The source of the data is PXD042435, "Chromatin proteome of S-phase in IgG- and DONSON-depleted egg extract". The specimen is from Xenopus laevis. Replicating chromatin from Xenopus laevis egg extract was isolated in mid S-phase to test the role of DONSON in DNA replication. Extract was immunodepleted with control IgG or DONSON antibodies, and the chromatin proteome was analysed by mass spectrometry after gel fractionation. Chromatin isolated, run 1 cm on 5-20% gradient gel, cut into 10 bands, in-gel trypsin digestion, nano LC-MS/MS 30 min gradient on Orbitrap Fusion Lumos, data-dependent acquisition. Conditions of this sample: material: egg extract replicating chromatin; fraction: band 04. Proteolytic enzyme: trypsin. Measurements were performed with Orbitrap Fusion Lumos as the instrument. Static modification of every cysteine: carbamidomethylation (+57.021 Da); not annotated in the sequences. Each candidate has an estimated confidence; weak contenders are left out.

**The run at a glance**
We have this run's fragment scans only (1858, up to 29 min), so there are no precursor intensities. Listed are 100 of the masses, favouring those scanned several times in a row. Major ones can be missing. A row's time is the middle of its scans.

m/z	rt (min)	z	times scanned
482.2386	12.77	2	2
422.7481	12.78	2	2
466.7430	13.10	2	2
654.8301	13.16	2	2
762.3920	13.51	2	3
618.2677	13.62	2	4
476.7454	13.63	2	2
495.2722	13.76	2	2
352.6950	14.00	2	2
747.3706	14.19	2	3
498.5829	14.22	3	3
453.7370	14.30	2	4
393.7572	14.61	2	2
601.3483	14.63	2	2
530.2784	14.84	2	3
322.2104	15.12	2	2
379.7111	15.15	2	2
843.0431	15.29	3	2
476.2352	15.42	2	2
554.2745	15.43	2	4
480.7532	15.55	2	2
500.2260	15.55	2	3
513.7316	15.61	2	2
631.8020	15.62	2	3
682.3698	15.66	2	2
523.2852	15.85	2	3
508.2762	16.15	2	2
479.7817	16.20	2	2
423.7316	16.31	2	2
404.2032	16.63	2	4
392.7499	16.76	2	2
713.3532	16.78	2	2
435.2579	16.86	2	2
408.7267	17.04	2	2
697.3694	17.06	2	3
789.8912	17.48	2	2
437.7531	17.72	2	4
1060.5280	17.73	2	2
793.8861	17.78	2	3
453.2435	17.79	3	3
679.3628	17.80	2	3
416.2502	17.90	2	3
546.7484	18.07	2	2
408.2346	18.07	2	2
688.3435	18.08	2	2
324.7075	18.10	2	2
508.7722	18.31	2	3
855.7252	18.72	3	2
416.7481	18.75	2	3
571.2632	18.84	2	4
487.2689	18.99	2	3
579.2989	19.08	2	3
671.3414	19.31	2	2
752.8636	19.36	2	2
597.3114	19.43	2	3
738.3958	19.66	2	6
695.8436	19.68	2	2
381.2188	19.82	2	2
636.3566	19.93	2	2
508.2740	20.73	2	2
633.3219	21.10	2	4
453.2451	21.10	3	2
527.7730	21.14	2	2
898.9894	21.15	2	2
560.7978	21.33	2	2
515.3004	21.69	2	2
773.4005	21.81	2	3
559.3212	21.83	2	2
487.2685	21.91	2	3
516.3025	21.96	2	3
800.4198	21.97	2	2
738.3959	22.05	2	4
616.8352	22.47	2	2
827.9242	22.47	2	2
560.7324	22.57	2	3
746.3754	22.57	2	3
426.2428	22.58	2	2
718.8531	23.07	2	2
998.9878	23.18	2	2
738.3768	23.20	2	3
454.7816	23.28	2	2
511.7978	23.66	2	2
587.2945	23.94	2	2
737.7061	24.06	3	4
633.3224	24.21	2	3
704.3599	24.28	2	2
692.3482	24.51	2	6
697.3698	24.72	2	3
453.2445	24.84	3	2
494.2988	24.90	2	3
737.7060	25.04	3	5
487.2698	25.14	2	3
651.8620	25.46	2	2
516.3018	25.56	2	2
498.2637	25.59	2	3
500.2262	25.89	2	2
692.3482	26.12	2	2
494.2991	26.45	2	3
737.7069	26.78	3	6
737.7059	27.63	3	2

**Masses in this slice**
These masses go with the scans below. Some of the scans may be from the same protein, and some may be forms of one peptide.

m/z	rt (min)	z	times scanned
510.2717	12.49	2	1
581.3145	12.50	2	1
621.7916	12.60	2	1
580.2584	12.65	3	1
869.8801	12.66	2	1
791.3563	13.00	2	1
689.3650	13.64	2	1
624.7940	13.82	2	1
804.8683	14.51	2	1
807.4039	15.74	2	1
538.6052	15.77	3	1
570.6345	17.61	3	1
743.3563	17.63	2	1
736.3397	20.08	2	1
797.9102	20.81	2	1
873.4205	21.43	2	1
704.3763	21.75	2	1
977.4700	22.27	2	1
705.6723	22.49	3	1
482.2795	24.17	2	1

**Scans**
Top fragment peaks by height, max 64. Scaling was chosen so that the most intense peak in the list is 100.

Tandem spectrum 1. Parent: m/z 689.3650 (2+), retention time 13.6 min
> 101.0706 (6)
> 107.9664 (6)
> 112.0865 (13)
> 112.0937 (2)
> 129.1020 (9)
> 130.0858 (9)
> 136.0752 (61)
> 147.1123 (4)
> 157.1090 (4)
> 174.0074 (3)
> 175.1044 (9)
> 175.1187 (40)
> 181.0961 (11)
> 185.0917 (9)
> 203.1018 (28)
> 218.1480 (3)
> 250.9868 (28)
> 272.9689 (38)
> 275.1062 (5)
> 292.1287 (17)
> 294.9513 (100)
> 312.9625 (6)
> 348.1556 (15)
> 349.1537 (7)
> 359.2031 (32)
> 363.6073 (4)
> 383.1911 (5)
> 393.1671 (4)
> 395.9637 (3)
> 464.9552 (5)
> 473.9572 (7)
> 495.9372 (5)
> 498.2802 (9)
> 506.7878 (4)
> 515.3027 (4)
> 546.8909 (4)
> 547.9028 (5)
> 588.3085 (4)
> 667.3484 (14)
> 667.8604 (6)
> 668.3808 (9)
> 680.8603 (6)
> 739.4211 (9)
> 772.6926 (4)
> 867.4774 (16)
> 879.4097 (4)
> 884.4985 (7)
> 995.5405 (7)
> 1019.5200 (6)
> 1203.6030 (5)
Best hit: TTYQGAAAVRPSR
Confidence: almost certain
Protein: Nuclear pore complex protein Nup153 (nup153.S, A0A1L8FSD4)
Peak annotations: 101.0706 imm Q, 112.0865 imm R-NH3, 136.0752 imm Y, 157.1090 y1-H2O, 175.1044 a2, 175.1187 y1, 185.0917 b2-H2O, 203.1018 b2, 292.1287 internal YQ, 348.1556 b3-H2O, 359.2031 y3, 498.2802 y4-NH3, 506.7878 y10++, 515.3027 y4, 588.3085 y11++, 668.3808 y6-NH3, 680.8603 parent-NH3++, 739.4211 y7-NH3, 867.4774 y9-NH3, 884.4985 y9, 995.5405 y10-NH3, 1019.5200 b10, 1203.6030 b12

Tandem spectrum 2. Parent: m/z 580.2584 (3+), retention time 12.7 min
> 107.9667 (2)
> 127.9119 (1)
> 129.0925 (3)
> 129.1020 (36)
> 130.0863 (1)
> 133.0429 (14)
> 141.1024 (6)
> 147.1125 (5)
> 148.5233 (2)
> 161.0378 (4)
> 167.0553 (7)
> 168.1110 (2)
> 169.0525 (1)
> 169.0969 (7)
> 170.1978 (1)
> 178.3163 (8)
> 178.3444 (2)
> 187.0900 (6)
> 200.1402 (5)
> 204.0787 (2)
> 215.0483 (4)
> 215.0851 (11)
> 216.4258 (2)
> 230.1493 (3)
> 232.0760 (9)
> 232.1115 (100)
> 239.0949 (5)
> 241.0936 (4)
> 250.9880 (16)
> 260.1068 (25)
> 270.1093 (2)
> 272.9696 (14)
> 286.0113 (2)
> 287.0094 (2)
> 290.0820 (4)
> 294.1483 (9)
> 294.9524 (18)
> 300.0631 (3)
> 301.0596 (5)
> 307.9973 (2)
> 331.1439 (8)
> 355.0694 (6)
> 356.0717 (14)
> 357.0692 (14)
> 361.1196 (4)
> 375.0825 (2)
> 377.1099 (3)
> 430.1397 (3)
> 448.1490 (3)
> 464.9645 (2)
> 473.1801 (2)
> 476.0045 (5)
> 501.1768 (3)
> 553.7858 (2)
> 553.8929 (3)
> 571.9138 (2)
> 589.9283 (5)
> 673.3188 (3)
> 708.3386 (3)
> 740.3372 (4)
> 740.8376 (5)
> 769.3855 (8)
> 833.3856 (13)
Best hit: CVACESAKPGANAEM[Oxidation]K
Confidence: highly likely
Protein: Nuclear pore complex protein Nup153 (nup153.S, A0A1L8FSD4)
Peak annotations: 129.1020 y1-H2O, 130.0863 y1-NH3, 133.0429 a1, 147.1125 y1, 230.1493 y2-CH4SO, 232.1115 a2, 260.1068 b2, 294.1483 y2, 331.1439 b3, 361.1196 internal ACE, 377.1099 internal CES, 448.1490 internal ACES, 708.3386 y14-CH4SO++, 740.3372 y14++, 740.8376 y14++ isotope, 769.3855 y8-CH4SO, 833.3856 y8

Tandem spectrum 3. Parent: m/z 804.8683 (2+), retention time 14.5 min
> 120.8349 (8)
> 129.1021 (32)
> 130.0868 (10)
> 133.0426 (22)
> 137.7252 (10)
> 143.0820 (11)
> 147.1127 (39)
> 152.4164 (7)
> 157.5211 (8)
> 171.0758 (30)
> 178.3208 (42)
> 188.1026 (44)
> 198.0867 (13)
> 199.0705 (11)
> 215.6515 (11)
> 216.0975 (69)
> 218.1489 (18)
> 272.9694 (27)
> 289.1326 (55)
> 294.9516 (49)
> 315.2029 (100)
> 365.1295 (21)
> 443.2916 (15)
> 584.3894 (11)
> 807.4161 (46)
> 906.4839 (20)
Best hit: NTDDEQVGFCKPAK
Confidence: almost certain
Protein: Nuclear pore complex protein Nup153 (nup153.S, A0A1L8FSD4)
Peak annotations: 129.1021 y1-H2O, 130.0868 y1-NH3, 133.0426 imm C(cam), 147.1127 y1, 188.1026 a2, 198.0867 b2-H2O, 199.0705 b2-NH3, 216.0975 b2, 218.1489 y2, 289.1326 internal CK, 315.2029 y3, 365.1295 internal GFC, 443.2916 y4, 807.4161 y7, 906.4839 y8

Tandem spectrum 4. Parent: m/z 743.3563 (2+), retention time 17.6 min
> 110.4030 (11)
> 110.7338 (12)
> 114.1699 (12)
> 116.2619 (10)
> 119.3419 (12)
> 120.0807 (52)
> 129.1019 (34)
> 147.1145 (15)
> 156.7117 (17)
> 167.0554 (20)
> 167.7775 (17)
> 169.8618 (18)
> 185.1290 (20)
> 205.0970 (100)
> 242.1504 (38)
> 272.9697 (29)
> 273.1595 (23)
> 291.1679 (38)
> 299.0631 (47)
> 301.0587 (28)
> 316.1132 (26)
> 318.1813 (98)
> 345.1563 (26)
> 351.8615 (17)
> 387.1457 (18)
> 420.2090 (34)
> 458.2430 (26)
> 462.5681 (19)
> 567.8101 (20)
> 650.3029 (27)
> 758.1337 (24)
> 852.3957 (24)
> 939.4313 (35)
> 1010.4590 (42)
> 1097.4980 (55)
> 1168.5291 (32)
Best hit: FGLASASTTTEESGK
Confidence: almost certain
Protein: Nuclear pore complex protein Nup153 (nup153.S, A0A1L8FSD4)
Peak annotations: 120.0807 imm F, 129.1019 y1-H2O, 147.1145 y1, 185.1290 internal LA, 205.0970 b2, 242.1504 internal GLA, 273.1595 y3-H2O, 291.1679 y3, 318.1813 b3, 420.2090 y4, 458.2430 b5-H2O, 650.3029 y6, 852.3957 y8, 939.4313 y9, 1010.4590 y10, 1097.4980 y11, 1168.5291 y12

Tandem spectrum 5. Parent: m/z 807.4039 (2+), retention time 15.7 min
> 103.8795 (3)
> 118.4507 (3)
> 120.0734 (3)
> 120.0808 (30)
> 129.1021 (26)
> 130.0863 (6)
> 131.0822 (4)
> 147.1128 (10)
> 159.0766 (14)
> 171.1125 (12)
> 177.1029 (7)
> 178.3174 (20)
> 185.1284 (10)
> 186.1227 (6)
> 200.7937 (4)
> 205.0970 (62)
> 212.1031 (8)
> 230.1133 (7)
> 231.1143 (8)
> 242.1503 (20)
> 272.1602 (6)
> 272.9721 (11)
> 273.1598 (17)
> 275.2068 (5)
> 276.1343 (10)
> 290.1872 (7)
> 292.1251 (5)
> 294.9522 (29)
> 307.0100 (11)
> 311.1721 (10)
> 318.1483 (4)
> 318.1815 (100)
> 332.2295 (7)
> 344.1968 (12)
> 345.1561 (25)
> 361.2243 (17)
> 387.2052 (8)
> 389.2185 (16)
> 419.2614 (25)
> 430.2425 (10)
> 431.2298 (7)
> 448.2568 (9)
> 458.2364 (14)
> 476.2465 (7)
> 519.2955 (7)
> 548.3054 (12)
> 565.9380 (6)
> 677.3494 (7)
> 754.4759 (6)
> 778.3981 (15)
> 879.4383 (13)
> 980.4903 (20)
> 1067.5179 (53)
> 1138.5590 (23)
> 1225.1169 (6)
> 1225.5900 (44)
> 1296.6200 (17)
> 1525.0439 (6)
Compared with scan 4, this peptide measures about 128.10 Da heavier. Shared peaks include scan 4's b2, b3 and y1. Moved by the same mass: scan 4's y3 to 419.2614 (y4 here), y4 to 548.3054 (y5 here), y6 to 778.3981 (y7 here), y8 to 980.4903 (y9 here), y9 to 1067.5179 (y10 here).
Best hit: FGLASASTTTEESGKK
Confidence: almost certain
Protein: Nuclear pore complex protein Nup153 (nup153.S, A0A1L8FSD4)
Peak annotations: 120.0808 imm F, 129.1021 y1-H2O, 130.0863 y1-NH3, 131.0822 internal AS-CO, 147.1128 y1, 159.0766 internal AS, 171.1125 internal GL, 177.1029 a2, 185.1284 internal LA, 186.1227 internal GK, 205.0970 b2, 212.1031 internal ASA-H2O, 230.1133 internal ASA, 242.1503 internal GLA, 272.1602 internal LAS, 275.2068 y2, 290.1872 a3, 318.1815 b3, 332.2295 y3, 361.2243 a4, 389.2185 b4, 419.2614 y4, 448.2568 a5, 458.2364 b5-H2O, 476.2465 b5, 548.3054 y5, 677.3494 y6, 778.3981 y7, 879.4383 y8, 980.4903 y9, 1067.5179 y10, 1138.5590 y11, 1225.5900 y12, 1296.6200 y13

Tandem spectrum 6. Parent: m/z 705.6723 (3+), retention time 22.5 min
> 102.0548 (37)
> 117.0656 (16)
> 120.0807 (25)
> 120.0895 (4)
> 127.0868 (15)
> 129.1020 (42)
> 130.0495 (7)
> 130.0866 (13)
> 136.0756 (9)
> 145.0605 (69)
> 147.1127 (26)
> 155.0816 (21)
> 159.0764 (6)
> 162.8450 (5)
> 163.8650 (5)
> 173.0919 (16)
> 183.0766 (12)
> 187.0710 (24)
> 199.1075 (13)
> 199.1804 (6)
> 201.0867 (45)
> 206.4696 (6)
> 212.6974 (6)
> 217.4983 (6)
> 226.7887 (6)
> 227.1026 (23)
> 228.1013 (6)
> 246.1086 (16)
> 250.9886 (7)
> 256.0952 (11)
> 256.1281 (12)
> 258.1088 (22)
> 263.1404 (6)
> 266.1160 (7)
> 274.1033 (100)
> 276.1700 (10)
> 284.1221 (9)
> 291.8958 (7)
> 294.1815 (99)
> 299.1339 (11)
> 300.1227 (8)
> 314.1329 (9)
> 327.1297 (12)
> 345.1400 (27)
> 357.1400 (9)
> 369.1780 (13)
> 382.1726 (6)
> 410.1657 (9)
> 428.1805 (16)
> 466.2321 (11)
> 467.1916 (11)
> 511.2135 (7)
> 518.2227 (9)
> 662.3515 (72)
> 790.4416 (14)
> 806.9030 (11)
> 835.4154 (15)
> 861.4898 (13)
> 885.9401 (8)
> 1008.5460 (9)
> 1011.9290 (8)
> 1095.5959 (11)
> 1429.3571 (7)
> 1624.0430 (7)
Best hit: SGEATGPESGFSFAKPVGDFK
Confidence: almost certain
Protein: Nuclear pore complex protein Nup153 (nup153.S, A0A1L8FSD4)
Peak annotations: 102.0548 imm E, 117.0656 a2, 120.0807 imm F, 127.0868 internal GP-CO, 129.1020 y1-H2O, 130.0866 y1-NH3, 145.0605 b2, 147.1127 y1, 155.0816 internal GP, 159.0764 internal TG, 173.0919 internal AT, 183.0766 internal EA-H2O, 187.0710 internal GE, 199.1075 internal PE-CO, 201.0867 internal EA, 227.1026 internal PE, 246.1086 a3, 256.0952 b3-H2O, 256.1281 internal TGP, 258.1088 internal GEA, 266.1160 internal GPE-H2O, 274.1033 b3, 276.1700 y2-H2O, 284.1221 internal GPE, 294.1815 y2, 314.1329 internal PES, 327.1297 b4-H2O, 345.1400 b4, 369.1780 internal PVGD, 428.1805 b5-H2O, 466.2321 y4, 518.2227 internal PESGF, 662.3515 y6, 790.4416 y7, 806.9030 y15++, 835.4154 y16++, 861.4898 y8, 885.9401 y17++, 1008.5460 y9

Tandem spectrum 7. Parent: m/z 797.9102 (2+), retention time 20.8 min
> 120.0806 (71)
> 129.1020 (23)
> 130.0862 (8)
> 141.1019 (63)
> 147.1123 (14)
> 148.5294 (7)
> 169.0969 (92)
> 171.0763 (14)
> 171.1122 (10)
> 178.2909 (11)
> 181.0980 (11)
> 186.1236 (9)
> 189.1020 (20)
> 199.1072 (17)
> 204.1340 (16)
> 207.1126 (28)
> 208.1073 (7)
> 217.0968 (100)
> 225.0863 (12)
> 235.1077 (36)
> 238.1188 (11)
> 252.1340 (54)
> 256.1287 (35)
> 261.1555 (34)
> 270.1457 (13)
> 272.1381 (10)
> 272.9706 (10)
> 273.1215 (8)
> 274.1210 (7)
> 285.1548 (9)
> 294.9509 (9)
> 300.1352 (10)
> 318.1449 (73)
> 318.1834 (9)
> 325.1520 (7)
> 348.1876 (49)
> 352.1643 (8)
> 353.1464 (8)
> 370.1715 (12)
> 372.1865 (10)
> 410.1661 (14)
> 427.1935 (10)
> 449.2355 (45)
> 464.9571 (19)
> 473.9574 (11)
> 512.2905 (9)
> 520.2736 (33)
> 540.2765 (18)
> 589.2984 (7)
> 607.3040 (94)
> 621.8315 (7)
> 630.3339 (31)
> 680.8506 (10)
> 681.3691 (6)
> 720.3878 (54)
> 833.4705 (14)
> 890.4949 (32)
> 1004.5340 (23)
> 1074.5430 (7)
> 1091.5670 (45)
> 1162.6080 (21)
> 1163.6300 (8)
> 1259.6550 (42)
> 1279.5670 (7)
Best hit: FSTPASNGLISATSGGK
Confidence: almost certain
Protein: Nuclear pore complex protein Nup153 (nup153.S, A0A1L8FSD4)
Peak annotations: 120.0806 imm F, 129.1020 y1-H2O, 130.0862 y1-NH3, 141.1019 internal PA-CO, 147.1123 y1, 169.0969 internal PA, 171.1122 internal GL, 181.0980 internal TP-H2O, 186.1236 y2-H2O, 199.1072 internal TP, 204.1340 y2, 207.1126 a2, 217.0968 b2-H2O, 235.1077 b2, 238.1188 internal PAS-H2O, 252.1340 internal TPA-H2O, 256.1287 internal PAS, 261.1555 y3, 270.1457 internal TPA, 273.1215 internal ASN, 285.1548 internal NGL, 318.1449 b3-H2O, 348.1876 y4, 370.1715 internal PASN, 372.1865 internal SNGL, 427.1935 internal PASNG, 449.2355 y5, 520.2736 y6, 540.2765 internal PASNGL, 589.2984 y7-H2O, 607.3040 y7, 630.3339 y14++, 680.8506 y15++, 720.3878 y8, 833.4705 y9, 890.4949 y10, 1004.5340 y11, 1074.5430 y12-NH3, 1091.5670 y12, 1162.6080 y13, 1259.6550 y14

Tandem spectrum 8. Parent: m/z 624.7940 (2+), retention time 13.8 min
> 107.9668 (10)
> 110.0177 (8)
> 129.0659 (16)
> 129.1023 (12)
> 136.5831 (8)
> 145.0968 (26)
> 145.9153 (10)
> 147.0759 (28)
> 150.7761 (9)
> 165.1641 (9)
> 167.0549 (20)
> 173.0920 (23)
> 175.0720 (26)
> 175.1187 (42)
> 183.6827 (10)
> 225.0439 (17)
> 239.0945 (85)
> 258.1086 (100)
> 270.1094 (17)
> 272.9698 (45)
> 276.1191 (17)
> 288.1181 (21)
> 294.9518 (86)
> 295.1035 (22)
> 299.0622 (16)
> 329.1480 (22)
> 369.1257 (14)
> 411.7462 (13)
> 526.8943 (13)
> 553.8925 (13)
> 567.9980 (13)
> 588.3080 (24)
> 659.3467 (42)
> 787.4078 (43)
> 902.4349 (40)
Best hit: SSTADGAAGNLER
Confidence: almost certain
Protein: Protein NPAT (npat, A2RRX6)
Peak annotations: 129.0659 internal GA, 145.0968 internal TA-CO, 147.0759 a2, 173.0920 internal TA, 175.0720 b2, 175.1187 y1, 258.1086 b3-H2O, 270.1094 internal TAD-H2O, 276.1191 b3, 288.1181 internal TAD, 329.1480 b4-H2O, 588.3080 y5, 659.3467 y6, 787.4078 y8, 902.4349 y9

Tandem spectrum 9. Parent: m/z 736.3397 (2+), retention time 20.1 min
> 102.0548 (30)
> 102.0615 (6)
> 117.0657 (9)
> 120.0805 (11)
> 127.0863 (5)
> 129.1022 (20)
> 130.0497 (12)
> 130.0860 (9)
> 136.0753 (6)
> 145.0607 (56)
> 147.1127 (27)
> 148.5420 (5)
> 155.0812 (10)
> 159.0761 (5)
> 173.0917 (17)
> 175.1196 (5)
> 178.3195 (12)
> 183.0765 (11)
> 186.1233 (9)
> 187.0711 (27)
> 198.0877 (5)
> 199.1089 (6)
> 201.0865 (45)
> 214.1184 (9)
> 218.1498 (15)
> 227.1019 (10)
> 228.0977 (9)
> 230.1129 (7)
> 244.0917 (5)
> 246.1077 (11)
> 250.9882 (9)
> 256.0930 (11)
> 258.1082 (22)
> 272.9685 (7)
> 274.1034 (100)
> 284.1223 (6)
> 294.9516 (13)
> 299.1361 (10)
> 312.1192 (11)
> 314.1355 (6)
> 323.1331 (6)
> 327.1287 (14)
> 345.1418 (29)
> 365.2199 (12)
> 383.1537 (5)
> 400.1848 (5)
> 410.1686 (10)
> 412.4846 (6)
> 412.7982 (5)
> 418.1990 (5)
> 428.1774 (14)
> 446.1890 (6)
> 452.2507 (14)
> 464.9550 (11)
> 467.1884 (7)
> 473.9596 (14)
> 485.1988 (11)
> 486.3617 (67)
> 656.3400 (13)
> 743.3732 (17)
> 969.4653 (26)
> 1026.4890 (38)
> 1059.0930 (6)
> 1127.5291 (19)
Against scan 6, the neutral mass is about 643.33 Da lighter. Recurring here: that scan's b2, b3, b4 and y1. Moved by the same mass: scan 6's y9 to 365.2199 (y3 here).
Best hit: SGEATGPESGFSFAK
Confidence: almost certain
Protein: Nuclear pore complex protein Nup153 (nup153.S, A0A1L8FSD4)
Peak annotations: 102.0548 imm E, 117.0657 a2, 120.0805 imm F, 127.0863 internal GP-CO, 129.1022 y1-H2O, 130.0860 y1-NH3, 145.0607 b2, 147.1127 y1, 155.0812 internal GP, 159.0761 internal TG, 173.0917 internal AT, 183.0765 internal EA-H2O, 187.0711 internal GE, 199.1089 internal PE-CO, 201.0865 internal EA, 218.1498 y2, 227.1019 internal PE, 230.1129 internal ATG, 246.1077 a3, 256.0930 b3-H2O, 258.1082 internal GEA, 274.1034 b3, 284.1223 internal GPE, 314.1355 internal PES, 327.1287 b4-H2O, 345.1418 b4, 365.2199 y3, 428.1774 b5-H2O, 446.1890 b5, 452.2507 y4, 485.1988 b6-H2O, 656.3400 y6, 743.3732 y7, 969.4653 y9, 1026.4890 y10, 1127.5291 y11

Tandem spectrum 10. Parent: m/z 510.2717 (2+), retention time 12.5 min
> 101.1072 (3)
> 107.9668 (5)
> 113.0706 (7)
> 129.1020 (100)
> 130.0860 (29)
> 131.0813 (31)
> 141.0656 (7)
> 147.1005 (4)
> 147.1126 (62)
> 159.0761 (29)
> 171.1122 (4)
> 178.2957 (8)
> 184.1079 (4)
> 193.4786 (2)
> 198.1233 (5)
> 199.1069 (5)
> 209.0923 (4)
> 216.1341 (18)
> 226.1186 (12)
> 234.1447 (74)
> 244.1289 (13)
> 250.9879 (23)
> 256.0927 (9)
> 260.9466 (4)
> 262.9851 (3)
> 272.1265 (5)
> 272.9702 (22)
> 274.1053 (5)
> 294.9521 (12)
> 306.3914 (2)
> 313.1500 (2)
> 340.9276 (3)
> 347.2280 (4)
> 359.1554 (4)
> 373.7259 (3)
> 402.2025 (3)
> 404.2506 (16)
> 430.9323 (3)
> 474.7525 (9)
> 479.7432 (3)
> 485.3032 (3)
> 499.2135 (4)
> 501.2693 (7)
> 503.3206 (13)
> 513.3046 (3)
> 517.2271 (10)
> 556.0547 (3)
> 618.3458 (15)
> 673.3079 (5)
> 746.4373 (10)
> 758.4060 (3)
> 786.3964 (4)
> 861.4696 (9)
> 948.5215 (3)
Best hit: ASDKDVGLSK
Confidence: almost certain
Protein: Nuclear pore complex protein Nup153 (nup153.S, A0A1L8FSD4)
Peak annotations: 101.1072 imm K, 129.1020 y1-H2O, 130.0860 y1-NH3, 131.0813 a2, 141.0656 b2-H2O, 147.1126 y1, 159.0761 b2, 171.1122 internal GL, 216.1341 y2-H2O, 234.1447 y2, 244.1289 internal DK, 256.0927 b3-H2O, 272.1265 internal DVG, 274.1053 b3, 347.2280 y3, 359.1554 internal DKD, 373.7259 y7++, 402.2025 b4, 404.2506 y4, 474.7525 y9++, 485.3032 y5-H2O, 499.2135 b5-H2O, 501.2693 parent-H2O++, 503.3206 y5, 517.2271 b5, 618.3458 y6, 673.3079 b7, 746.4373 y7, 758.4060 a8, 786.3964 b8, 861.4696 y8

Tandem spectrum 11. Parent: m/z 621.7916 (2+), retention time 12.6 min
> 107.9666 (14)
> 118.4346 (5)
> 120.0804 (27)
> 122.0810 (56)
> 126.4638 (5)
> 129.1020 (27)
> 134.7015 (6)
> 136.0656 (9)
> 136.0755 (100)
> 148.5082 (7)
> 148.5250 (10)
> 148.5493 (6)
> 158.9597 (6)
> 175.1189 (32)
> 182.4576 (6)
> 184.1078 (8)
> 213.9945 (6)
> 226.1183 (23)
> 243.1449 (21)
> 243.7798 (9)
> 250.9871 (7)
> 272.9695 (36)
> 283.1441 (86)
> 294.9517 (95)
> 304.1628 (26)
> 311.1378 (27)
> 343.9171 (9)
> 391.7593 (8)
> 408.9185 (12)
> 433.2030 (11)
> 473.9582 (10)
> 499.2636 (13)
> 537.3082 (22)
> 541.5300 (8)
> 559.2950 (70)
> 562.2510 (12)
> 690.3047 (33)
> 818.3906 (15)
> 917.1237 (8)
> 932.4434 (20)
Best hit: YFNKQEEER
Confidence: almost certain
Protein: Nuclear pore complex protein Nup153 (nup153.S, A0A1L8FSD4)
Peak annotations: 120.0804 imm F, 136.0755 imm Y, 175.1189 y1, 243.1449 internal NK, 283.1441 a2, 304.1628 y2, 311.1378 b2, 433.2030 y3, 562.2510 y4, 690.3047 y5, 818.3906 y6, 932.4434 y7

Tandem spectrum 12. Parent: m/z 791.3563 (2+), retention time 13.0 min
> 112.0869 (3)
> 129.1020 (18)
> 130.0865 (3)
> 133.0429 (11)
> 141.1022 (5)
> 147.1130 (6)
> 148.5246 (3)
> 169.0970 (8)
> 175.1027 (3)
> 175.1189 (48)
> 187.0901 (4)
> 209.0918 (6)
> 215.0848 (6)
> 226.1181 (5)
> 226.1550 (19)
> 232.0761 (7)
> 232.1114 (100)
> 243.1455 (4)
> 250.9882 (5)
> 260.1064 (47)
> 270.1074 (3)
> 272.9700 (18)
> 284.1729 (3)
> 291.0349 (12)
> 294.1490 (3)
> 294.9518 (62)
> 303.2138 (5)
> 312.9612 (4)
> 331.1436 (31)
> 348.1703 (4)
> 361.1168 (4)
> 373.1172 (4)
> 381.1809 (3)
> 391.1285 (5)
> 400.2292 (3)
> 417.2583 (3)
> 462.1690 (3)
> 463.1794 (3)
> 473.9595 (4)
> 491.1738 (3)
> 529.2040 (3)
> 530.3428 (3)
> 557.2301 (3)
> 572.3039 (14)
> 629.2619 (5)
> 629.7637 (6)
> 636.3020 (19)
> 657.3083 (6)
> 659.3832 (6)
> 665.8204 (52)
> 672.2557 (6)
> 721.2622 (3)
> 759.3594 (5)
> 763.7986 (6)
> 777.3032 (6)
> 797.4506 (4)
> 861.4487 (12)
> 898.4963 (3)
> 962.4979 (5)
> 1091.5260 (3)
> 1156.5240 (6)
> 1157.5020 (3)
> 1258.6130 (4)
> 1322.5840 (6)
Best hit: CVACETPKPGTSM[Oxidation]K
Confidence: almost certain
Protein: Nuclear pore complex protein Nup153 (nup153.S, A0A1L8FSD4)
Peak annotations: 129.1020 y1-H2O, 130.0865 y1-NH3, 133.0429 a1, 147.1130 y1, 232.1114 a2, 260.1064 b2, 294.1490 y2, 331.1436 b3, 361.1168 internal ACE, 373.1172 internal CET-H2O, 381.1809 y3, 391.1285 internal CET, 462.1690 internal ACET, 463.1794 a4, 491.1738 b4, 572.3039 y6-CH4SO, 636.3020 y6, 721.2622 b6, 759.3594 parent-CH4SO++, 797.4506 y8-CH4SO, 861.4487 y8, 898.4963 y9-CH4SO, 962.4979 y9, 1258.6130 y12-CH4SO

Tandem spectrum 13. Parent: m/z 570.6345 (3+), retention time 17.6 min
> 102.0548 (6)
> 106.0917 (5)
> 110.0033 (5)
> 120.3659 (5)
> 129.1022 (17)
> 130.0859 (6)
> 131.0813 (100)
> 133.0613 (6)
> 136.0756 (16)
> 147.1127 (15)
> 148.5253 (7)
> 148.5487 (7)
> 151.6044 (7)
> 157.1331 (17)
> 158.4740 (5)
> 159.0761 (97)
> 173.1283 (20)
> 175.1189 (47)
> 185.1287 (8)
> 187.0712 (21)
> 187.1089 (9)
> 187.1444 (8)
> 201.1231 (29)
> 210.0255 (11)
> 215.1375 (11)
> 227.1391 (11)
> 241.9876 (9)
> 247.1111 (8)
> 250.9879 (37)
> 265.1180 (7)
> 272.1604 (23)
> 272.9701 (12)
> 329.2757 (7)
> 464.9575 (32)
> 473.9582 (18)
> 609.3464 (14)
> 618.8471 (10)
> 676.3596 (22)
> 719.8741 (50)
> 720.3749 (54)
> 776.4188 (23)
Best hit: SAISDTDALARPSLHR
Confidence: highly likely
Protein: Nuclear pore complex protein Nup153 (nup153.S, A0A1L8FSD4)
Peak annotations: 131.0813 a2, 157.1331 internal AI-CO, 159.0761 b2, 173.1283 internal IS-CO, 175.1189 y1, 185.1287 internal AI, 187.0712 internal DA, 201.1231 internal IS, 272.1604 b3, 609.3464 y5, 618.8471 y11++, 676.3596 y12++, 719.8741 y13++, 720.3749 y13++ isotope, 776.4188 y14++

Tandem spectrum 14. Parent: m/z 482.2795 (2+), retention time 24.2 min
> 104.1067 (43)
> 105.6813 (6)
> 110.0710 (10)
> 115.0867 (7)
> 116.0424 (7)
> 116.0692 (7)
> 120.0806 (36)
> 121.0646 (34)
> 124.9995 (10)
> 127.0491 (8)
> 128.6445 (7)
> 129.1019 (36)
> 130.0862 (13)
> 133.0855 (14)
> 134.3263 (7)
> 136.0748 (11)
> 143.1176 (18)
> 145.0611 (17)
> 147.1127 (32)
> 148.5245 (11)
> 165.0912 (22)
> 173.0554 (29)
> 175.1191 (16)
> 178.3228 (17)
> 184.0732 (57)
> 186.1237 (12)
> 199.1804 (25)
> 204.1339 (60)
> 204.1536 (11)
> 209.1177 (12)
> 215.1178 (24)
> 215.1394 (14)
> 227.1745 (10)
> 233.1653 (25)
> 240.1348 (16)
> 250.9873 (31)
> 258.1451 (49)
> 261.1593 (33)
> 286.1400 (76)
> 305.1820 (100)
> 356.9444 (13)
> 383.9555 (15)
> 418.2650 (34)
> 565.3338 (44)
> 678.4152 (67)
Best hit: DGILFLTGK
Confidence: almost certain
Protein: Treslin (ticrr, D3IUT5)
Peak annotations: 120.0806 imm F, 129.1019 y1-H2O, 130.0862 y1-NH3, 145.0611 a2, 147.1127 y1, 173.0554 b2, 186.1237 y2-H2O, 199.1804 internal IL-CO, 204.1339 y2, 215.1394 internal LT, 227.1745 internal IL, 233.1653 internal LF-CO, 258.1451 a3, 261.1593 internal LF, 286.1400 b3, 305.1820 y3, 418.2650 y4, 565.3338 y5, 678.4152 y6

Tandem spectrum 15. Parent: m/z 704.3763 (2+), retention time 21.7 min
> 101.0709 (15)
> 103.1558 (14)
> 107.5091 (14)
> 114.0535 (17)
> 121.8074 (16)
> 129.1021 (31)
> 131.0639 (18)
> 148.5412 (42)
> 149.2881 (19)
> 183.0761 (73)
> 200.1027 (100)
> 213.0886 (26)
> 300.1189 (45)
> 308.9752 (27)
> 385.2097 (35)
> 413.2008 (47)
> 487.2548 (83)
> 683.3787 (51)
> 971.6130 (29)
Best hit: AQPDSILPVPNEK
Confidence: highly likely
Protein: a variant or close relative of Treslin (ticrr, D3IUT5)
Peak annotations: 101.0709 imm Q, 129.1021 y1-H2O, 183.0761 b2-NH3, 200.1027 b2, 213.0886 internal PD, 300.1189 internal PDS, 413.2008 internal PDSI, 487.2548 y4, 683.3787 y6

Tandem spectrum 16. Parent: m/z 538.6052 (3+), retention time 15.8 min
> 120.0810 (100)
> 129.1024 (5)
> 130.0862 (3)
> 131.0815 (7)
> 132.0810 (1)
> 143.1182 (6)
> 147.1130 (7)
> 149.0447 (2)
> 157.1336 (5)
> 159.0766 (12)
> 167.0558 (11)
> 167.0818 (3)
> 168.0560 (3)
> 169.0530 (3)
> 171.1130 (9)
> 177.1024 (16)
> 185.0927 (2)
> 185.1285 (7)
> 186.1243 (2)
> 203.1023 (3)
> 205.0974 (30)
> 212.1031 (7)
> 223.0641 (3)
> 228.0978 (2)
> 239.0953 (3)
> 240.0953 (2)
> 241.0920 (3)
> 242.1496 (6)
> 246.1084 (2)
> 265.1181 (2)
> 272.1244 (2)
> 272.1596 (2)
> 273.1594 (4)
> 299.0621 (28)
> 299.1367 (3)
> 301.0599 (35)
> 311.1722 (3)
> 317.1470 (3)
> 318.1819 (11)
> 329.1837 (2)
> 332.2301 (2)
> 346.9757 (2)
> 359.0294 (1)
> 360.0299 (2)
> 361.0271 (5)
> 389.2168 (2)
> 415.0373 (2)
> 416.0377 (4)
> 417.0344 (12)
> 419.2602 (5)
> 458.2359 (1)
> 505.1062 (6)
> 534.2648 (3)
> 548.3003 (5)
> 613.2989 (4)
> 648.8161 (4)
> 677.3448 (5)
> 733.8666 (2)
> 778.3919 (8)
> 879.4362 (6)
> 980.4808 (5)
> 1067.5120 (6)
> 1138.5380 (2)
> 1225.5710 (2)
Same neutral mass as scan 5, at another charge and at about the same time. The peaks in common include scan 5's y5, y6, y7, y8, y9, y10, y11 and y12.
Best hit: FGLASASTTTEESGKK
Confidence: almost certain
Protein: Nuclear pore complex protein Nup153 (nup153.S, A0A1L8FSD4)
Peak annotations: 120.0810 imm F, 129.1024 y1-H2O, 130.0862 y1-NH3, 131.0815 internal AS-CO, 143.1182 internal GL-CO, 147.1130 y1, 157.1336 internal LA-CO, 159.0766 internal AS, 171.1130 internal GL, 177.1024 a2, 185.0927 internal TT-H2O, 185.1285 internal LA, 186.1243 internal GK, 203.1023 internal TT, 205.0974 b2, 228.0978 internal SAS-H2O, 242.1496 internal GLA, 246.1084 internal SAS, 272.1596 internal LAS, 317.1470 internal ASAS, 318.1819 b3, 329.1837 internal GLAS, 332.2301 y3, 389.2168 b4, 419.2602 y4, 458.2359 b5-H2O, 534.2648 y10++, 548.3003 y5, 613.2989 y12++, 648.8161 y13++, 677.3448 y6, 733.8666 y15++, 778.3919 y7, 879.4362 y8, 980.4808 y9, 1067.5120 y10, 1138.5380 y11, 1225.5710 y12

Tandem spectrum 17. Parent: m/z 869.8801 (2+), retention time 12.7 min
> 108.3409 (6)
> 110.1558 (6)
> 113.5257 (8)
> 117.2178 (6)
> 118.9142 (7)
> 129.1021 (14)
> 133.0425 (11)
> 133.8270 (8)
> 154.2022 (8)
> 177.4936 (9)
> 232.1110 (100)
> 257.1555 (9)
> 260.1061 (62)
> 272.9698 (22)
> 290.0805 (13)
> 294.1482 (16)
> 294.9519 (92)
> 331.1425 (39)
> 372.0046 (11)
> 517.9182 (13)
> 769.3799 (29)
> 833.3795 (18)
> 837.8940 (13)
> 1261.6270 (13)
The same neutral mass as scan 2, at another charge and at about the same time. Recurring here: scan 2's b2, b3, y2 and y8.
Best hit: CVACESAKPGANAEM[Oxidation]K
Confidence: highly likely
Protein: Nuclear pore complex protein Nup153 (nup153.S, A0A1L8FSD4)
Peak annotations: 129.1021 y1-H2O, 133.0425 a1, 232.1110 a2, 260.1061 b2, 290.0805 internal CE, 294.1482 y2, 331.1425 b3, 769.3799 y8-CH4SO, 833.3795 y8

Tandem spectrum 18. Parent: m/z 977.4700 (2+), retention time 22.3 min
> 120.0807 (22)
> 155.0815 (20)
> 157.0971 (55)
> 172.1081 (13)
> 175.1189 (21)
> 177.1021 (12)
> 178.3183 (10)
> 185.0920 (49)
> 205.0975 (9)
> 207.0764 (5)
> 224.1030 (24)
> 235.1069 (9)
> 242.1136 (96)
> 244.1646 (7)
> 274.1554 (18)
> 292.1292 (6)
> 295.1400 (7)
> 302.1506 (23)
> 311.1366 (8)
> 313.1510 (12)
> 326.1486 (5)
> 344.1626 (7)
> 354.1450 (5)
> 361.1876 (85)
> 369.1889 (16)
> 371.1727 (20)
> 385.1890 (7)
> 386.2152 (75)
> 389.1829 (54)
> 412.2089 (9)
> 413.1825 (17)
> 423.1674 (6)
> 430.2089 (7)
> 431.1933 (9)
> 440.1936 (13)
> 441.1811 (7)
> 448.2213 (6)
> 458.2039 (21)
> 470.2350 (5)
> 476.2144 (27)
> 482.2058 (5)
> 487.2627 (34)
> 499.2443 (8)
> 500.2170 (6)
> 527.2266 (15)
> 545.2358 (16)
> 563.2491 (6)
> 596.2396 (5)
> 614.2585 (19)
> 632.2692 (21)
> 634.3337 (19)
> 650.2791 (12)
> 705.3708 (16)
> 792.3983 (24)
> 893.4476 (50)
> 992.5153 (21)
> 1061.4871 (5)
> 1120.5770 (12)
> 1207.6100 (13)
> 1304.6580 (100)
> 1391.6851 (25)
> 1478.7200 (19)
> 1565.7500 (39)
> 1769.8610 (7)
Best hit: SPGFSSSPSQVTSAFTPNR
Confidence: almost certain
Protein: Nuclear pore complex protein Nup153 (nup153.S, A0A1L8FSD4)
Peak annotations: 120.0807 imm F, 155.0815 internal PG, 157.0971 a2, 175.1189 y1, 177.1021 internal GF-CO, 185.0920 b2, 205.0975 internal GF, 224.1030 b3-H2O, 235.1069 internal FS, 242.1136 b3, 292.1292 internal GFS, 295.1400 internal PSQ-H2O, 302.1506 internal PGF, 313.1510 internal PSQ, 361.1876 a4, 369.1889 y3-NH3, 371.1727 b4-H2O, 386.2152 y3, 389.1829 b4, 448.2213 a5, 458.2039 b5-H2O, 470.2350 y4-NH3, 476.2144 b5, 487.2627 y4, 545.2358 b6-H2O, 563.2491 b6, 632.2692 b7-H2O, 634.3337 y5, 650.2791 b7, 705.3708 y6, 792.3983 y7, 893.4476 y8, 992.5153 y9, 1061.4871 b11, 1120.5770 y10, 1207.6100 y11, 1304.6580 y12, 1391.6851 y13, 1478.7200 y14, 1565.7500 y15, 1769.8610 y17

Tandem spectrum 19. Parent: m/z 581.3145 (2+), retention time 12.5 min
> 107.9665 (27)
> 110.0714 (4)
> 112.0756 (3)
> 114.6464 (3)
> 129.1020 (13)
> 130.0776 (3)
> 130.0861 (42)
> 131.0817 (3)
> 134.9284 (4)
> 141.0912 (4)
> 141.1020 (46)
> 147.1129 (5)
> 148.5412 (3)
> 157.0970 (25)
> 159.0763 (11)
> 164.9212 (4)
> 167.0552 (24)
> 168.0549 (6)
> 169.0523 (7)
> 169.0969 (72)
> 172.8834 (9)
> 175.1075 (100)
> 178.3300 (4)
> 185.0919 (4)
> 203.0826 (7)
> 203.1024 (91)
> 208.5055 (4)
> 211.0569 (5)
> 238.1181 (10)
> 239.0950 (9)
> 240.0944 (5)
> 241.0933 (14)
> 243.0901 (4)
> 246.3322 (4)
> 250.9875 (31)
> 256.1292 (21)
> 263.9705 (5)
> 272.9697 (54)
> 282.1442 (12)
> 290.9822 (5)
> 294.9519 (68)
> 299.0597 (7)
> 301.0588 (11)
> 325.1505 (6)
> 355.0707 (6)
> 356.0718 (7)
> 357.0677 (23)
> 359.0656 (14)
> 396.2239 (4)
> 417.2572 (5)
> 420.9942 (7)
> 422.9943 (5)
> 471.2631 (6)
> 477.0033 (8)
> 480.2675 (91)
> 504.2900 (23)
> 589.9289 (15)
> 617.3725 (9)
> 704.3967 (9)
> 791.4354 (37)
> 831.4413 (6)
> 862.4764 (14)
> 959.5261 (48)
Best hit: TTPASSISNRK
Confidence: almost certain
Protein: Nuclear pore complex protein Nup153 (nup153.S, A0A1L8FSD4)
Peak annotations: 129.1020 y1-H2O, 130.0861 y1-NH3, 131.0817 internal AS-CO, 141.1020 internal PA-CO, 147.1129 y1, 159.0763 internal AS, 169.0969 internal PA, 175.1075 a2, 185.0919 b2-H2O, 203.1024 b2, 238.1181 internal PAS-H2O, 256.1292 internal PAS, 282.1442 b3-H2O, 396.2239 y7++, 417.2572 y3, 471.2631 y9-H2O++, 480.2675 y9++, 504.2900 y4, 617.3725 y5, 791.4354 y7, 862.4764 y8, 959.5261 y9

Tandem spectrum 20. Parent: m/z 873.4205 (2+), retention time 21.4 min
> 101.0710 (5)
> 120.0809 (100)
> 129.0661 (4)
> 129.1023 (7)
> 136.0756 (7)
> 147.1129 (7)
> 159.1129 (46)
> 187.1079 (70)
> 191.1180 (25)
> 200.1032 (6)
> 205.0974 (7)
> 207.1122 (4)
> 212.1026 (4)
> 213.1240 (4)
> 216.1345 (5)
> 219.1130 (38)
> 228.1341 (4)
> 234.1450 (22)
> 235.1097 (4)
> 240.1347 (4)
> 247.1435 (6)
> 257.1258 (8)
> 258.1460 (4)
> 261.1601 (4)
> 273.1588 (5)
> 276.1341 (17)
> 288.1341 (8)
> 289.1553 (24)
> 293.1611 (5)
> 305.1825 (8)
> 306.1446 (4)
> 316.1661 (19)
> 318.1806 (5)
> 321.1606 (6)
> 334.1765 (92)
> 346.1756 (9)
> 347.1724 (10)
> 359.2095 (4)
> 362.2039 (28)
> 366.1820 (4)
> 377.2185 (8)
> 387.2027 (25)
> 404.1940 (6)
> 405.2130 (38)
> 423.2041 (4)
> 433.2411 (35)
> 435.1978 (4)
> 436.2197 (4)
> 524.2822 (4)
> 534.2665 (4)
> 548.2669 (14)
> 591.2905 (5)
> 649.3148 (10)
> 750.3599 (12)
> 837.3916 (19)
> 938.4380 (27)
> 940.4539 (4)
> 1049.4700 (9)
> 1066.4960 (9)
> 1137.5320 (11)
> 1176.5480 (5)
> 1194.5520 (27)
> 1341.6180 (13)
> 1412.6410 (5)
Best hit: SVFAFGAQTSTTDAGASK
Confidence: almost certain
Protein: Nuclear pore complex protein Nup153 (nup153.S, A0A1L8FSD4)
Peak annotations: 101.0710 imm Q, 120.0809 imm F, 129.0661 internal GA, 129.1023 y1-H2O, 147.1129 y1, 159.1129 a2, 187.1079 b2, 191.1180 internal FA-CO, 200.1032 internal AQ, 205.0974 internal FG, 216.1345 y2-H2O, 219.1130 internal FA, 234.1450 y2, 247.1435 internal VF, 257.1258 internal GAQ, 276.1341 internal AFG, 305.1825 y3, 316.1661 b3-H2O, 318.1806 internal VFA, 334.1765 b3, 347.1724 internal AFGA, 362.2039 y4, 366.1820 internal FAF, 377.2185 a4, 387.2027 b4-H2O, 404.1940 internal FGAQ, 405.2130 b4, 423.2041 internal FAFG, 433.2411 y5, 534.2665 b5-H2O, 548.2669 y6, 591.2905 b6-H2O, 649.3148 y7, 750.3599 y8, 837.3916 y9, 938.4380 y10, 1049.4700 y11-NH3, 1066.4960 y11, 1137.5320 y12, 1176.5480 y13-H2O, 1194.5520 y13, 1341.6180 y14

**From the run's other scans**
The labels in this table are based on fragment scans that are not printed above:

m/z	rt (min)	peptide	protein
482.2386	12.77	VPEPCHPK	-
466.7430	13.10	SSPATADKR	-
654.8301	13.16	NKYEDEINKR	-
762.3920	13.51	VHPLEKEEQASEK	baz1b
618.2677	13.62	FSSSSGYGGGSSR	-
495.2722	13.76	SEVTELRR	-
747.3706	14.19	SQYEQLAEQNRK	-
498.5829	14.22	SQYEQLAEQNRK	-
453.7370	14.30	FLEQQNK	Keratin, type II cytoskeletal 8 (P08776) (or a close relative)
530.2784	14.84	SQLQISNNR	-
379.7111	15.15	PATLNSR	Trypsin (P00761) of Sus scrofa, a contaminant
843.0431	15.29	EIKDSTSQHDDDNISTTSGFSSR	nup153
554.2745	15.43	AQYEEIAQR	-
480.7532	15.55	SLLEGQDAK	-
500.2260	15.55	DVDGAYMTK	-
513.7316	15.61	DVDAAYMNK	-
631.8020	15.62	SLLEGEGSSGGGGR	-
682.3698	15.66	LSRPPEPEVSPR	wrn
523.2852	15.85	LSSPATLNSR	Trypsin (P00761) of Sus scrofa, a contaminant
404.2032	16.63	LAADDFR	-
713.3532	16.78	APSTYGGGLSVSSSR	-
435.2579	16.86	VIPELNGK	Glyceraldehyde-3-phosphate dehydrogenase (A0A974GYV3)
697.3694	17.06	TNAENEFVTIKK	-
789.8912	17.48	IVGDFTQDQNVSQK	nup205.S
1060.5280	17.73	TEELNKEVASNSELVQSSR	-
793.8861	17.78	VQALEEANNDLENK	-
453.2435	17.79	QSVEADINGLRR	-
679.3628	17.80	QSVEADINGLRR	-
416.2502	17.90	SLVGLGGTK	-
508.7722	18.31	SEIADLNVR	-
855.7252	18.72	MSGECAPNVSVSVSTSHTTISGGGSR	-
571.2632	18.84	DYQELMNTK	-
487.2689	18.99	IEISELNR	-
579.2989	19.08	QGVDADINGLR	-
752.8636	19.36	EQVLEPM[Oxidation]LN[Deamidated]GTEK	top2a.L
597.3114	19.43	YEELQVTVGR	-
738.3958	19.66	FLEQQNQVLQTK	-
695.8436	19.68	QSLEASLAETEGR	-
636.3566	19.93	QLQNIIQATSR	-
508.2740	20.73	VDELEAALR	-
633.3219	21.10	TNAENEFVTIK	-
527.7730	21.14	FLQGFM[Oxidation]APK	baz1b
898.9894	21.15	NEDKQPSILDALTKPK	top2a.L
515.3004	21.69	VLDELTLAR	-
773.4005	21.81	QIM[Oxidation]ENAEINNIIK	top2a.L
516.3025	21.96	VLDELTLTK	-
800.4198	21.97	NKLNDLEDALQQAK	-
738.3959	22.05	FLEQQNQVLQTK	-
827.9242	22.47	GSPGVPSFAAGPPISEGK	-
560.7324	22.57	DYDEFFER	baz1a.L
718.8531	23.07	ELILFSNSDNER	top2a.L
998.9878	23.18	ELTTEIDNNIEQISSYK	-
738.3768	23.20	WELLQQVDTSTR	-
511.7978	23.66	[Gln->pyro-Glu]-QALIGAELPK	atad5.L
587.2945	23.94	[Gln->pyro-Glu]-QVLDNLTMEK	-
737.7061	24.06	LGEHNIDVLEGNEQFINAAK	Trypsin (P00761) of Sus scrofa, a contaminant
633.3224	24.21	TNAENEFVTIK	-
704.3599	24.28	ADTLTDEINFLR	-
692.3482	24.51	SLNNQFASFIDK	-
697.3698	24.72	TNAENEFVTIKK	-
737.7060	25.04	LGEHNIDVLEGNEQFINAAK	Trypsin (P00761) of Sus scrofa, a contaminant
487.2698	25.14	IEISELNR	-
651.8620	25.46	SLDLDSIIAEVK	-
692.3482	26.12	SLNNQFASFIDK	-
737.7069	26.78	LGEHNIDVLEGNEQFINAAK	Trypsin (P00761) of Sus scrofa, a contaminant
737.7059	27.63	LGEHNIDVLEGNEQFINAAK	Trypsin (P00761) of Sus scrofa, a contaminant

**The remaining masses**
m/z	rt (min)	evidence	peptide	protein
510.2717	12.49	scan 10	ASDKDVGLSK	nup153.S
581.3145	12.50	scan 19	TTPASSISNRK	nup153.S
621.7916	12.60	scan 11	YFNKQEEER	nup153.S
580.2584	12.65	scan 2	CVACESAKPGANAEM[Oxidation]K	nup153.S
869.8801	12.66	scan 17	CVACESAKPGANAEM[Oxidation]K	nup153.S
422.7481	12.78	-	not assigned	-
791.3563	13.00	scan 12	CVACETPKPGTSM[Oxidation]K	nup153.S
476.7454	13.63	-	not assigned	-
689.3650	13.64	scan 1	TTYQGAAAVRPSR	nup153.S
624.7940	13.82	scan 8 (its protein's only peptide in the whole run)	SSTADGAAGNLER	npat (rests on one peptide)
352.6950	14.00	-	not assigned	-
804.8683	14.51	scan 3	NTDDEQVGFCKPAK	nup153.S
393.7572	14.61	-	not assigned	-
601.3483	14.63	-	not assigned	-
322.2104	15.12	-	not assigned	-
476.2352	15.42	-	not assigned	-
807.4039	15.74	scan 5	FGLASASTTTEESGKK	nup153.S
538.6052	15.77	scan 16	FGLASASTTTEESGKK	nup153.S
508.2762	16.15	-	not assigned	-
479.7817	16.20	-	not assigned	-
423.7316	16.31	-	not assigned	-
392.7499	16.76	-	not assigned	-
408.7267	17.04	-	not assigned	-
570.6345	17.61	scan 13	SAISDTDALARPSLHR	nup153.S
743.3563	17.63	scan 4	FGLASASTTTEESGK	nup153.S
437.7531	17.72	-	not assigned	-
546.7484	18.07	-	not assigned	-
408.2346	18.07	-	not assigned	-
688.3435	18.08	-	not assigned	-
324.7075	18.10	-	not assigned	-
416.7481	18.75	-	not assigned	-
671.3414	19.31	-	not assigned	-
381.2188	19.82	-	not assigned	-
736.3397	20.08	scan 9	SGEATGPESGFSFAK	nup153.S
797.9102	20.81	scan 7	FSTPASNGLISATSGGK	nup153.S
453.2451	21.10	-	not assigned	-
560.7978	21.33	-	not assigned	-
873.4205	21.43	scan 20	SVFAFGAQTSTTDAGASK	nup153.S
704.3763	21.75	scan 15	AQPDSILPVPNEK	a variant or close relative of ticrr
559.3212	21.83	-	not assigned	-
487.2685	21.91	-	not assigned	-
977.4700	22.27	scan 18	SPGFSSSPSQVTSAFTPNR	nup153.S
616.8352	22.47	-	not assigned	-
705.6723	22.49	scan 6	SGEATGPESGFSFAKPVGDFK	nup153.S
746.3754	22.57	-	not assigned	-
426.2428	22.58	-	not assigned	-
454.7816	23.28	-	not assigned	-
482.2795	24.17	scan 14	DGILFLTGK	ticrr
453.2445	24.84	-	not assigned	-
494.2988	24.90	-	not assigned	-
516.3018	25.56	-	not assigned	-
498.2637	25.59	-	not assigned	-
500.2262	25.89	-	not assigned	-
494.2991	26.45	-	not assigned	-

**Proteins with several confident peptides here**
- Scans 1, 2, 3, 4, 5, 6, 7, 9, 10, 11, 12, 13, 16, 17, 18, 19 and 20: 15 peptides of Nuclear pore complex protein Nup153 (nup153.S, A0A1L8FSD4). These scans cover residues 62-70, 127-142, 199-208, 271-283, 434-450, 583-596, 609-627, 733-746, 852-867, 962-998, 1168-1185 and 1567-1577 of its 1585 residues.
- Scans 14 and 15: 2 peptides of Treslin (ticrr, D3IUT5) or of its close relatives.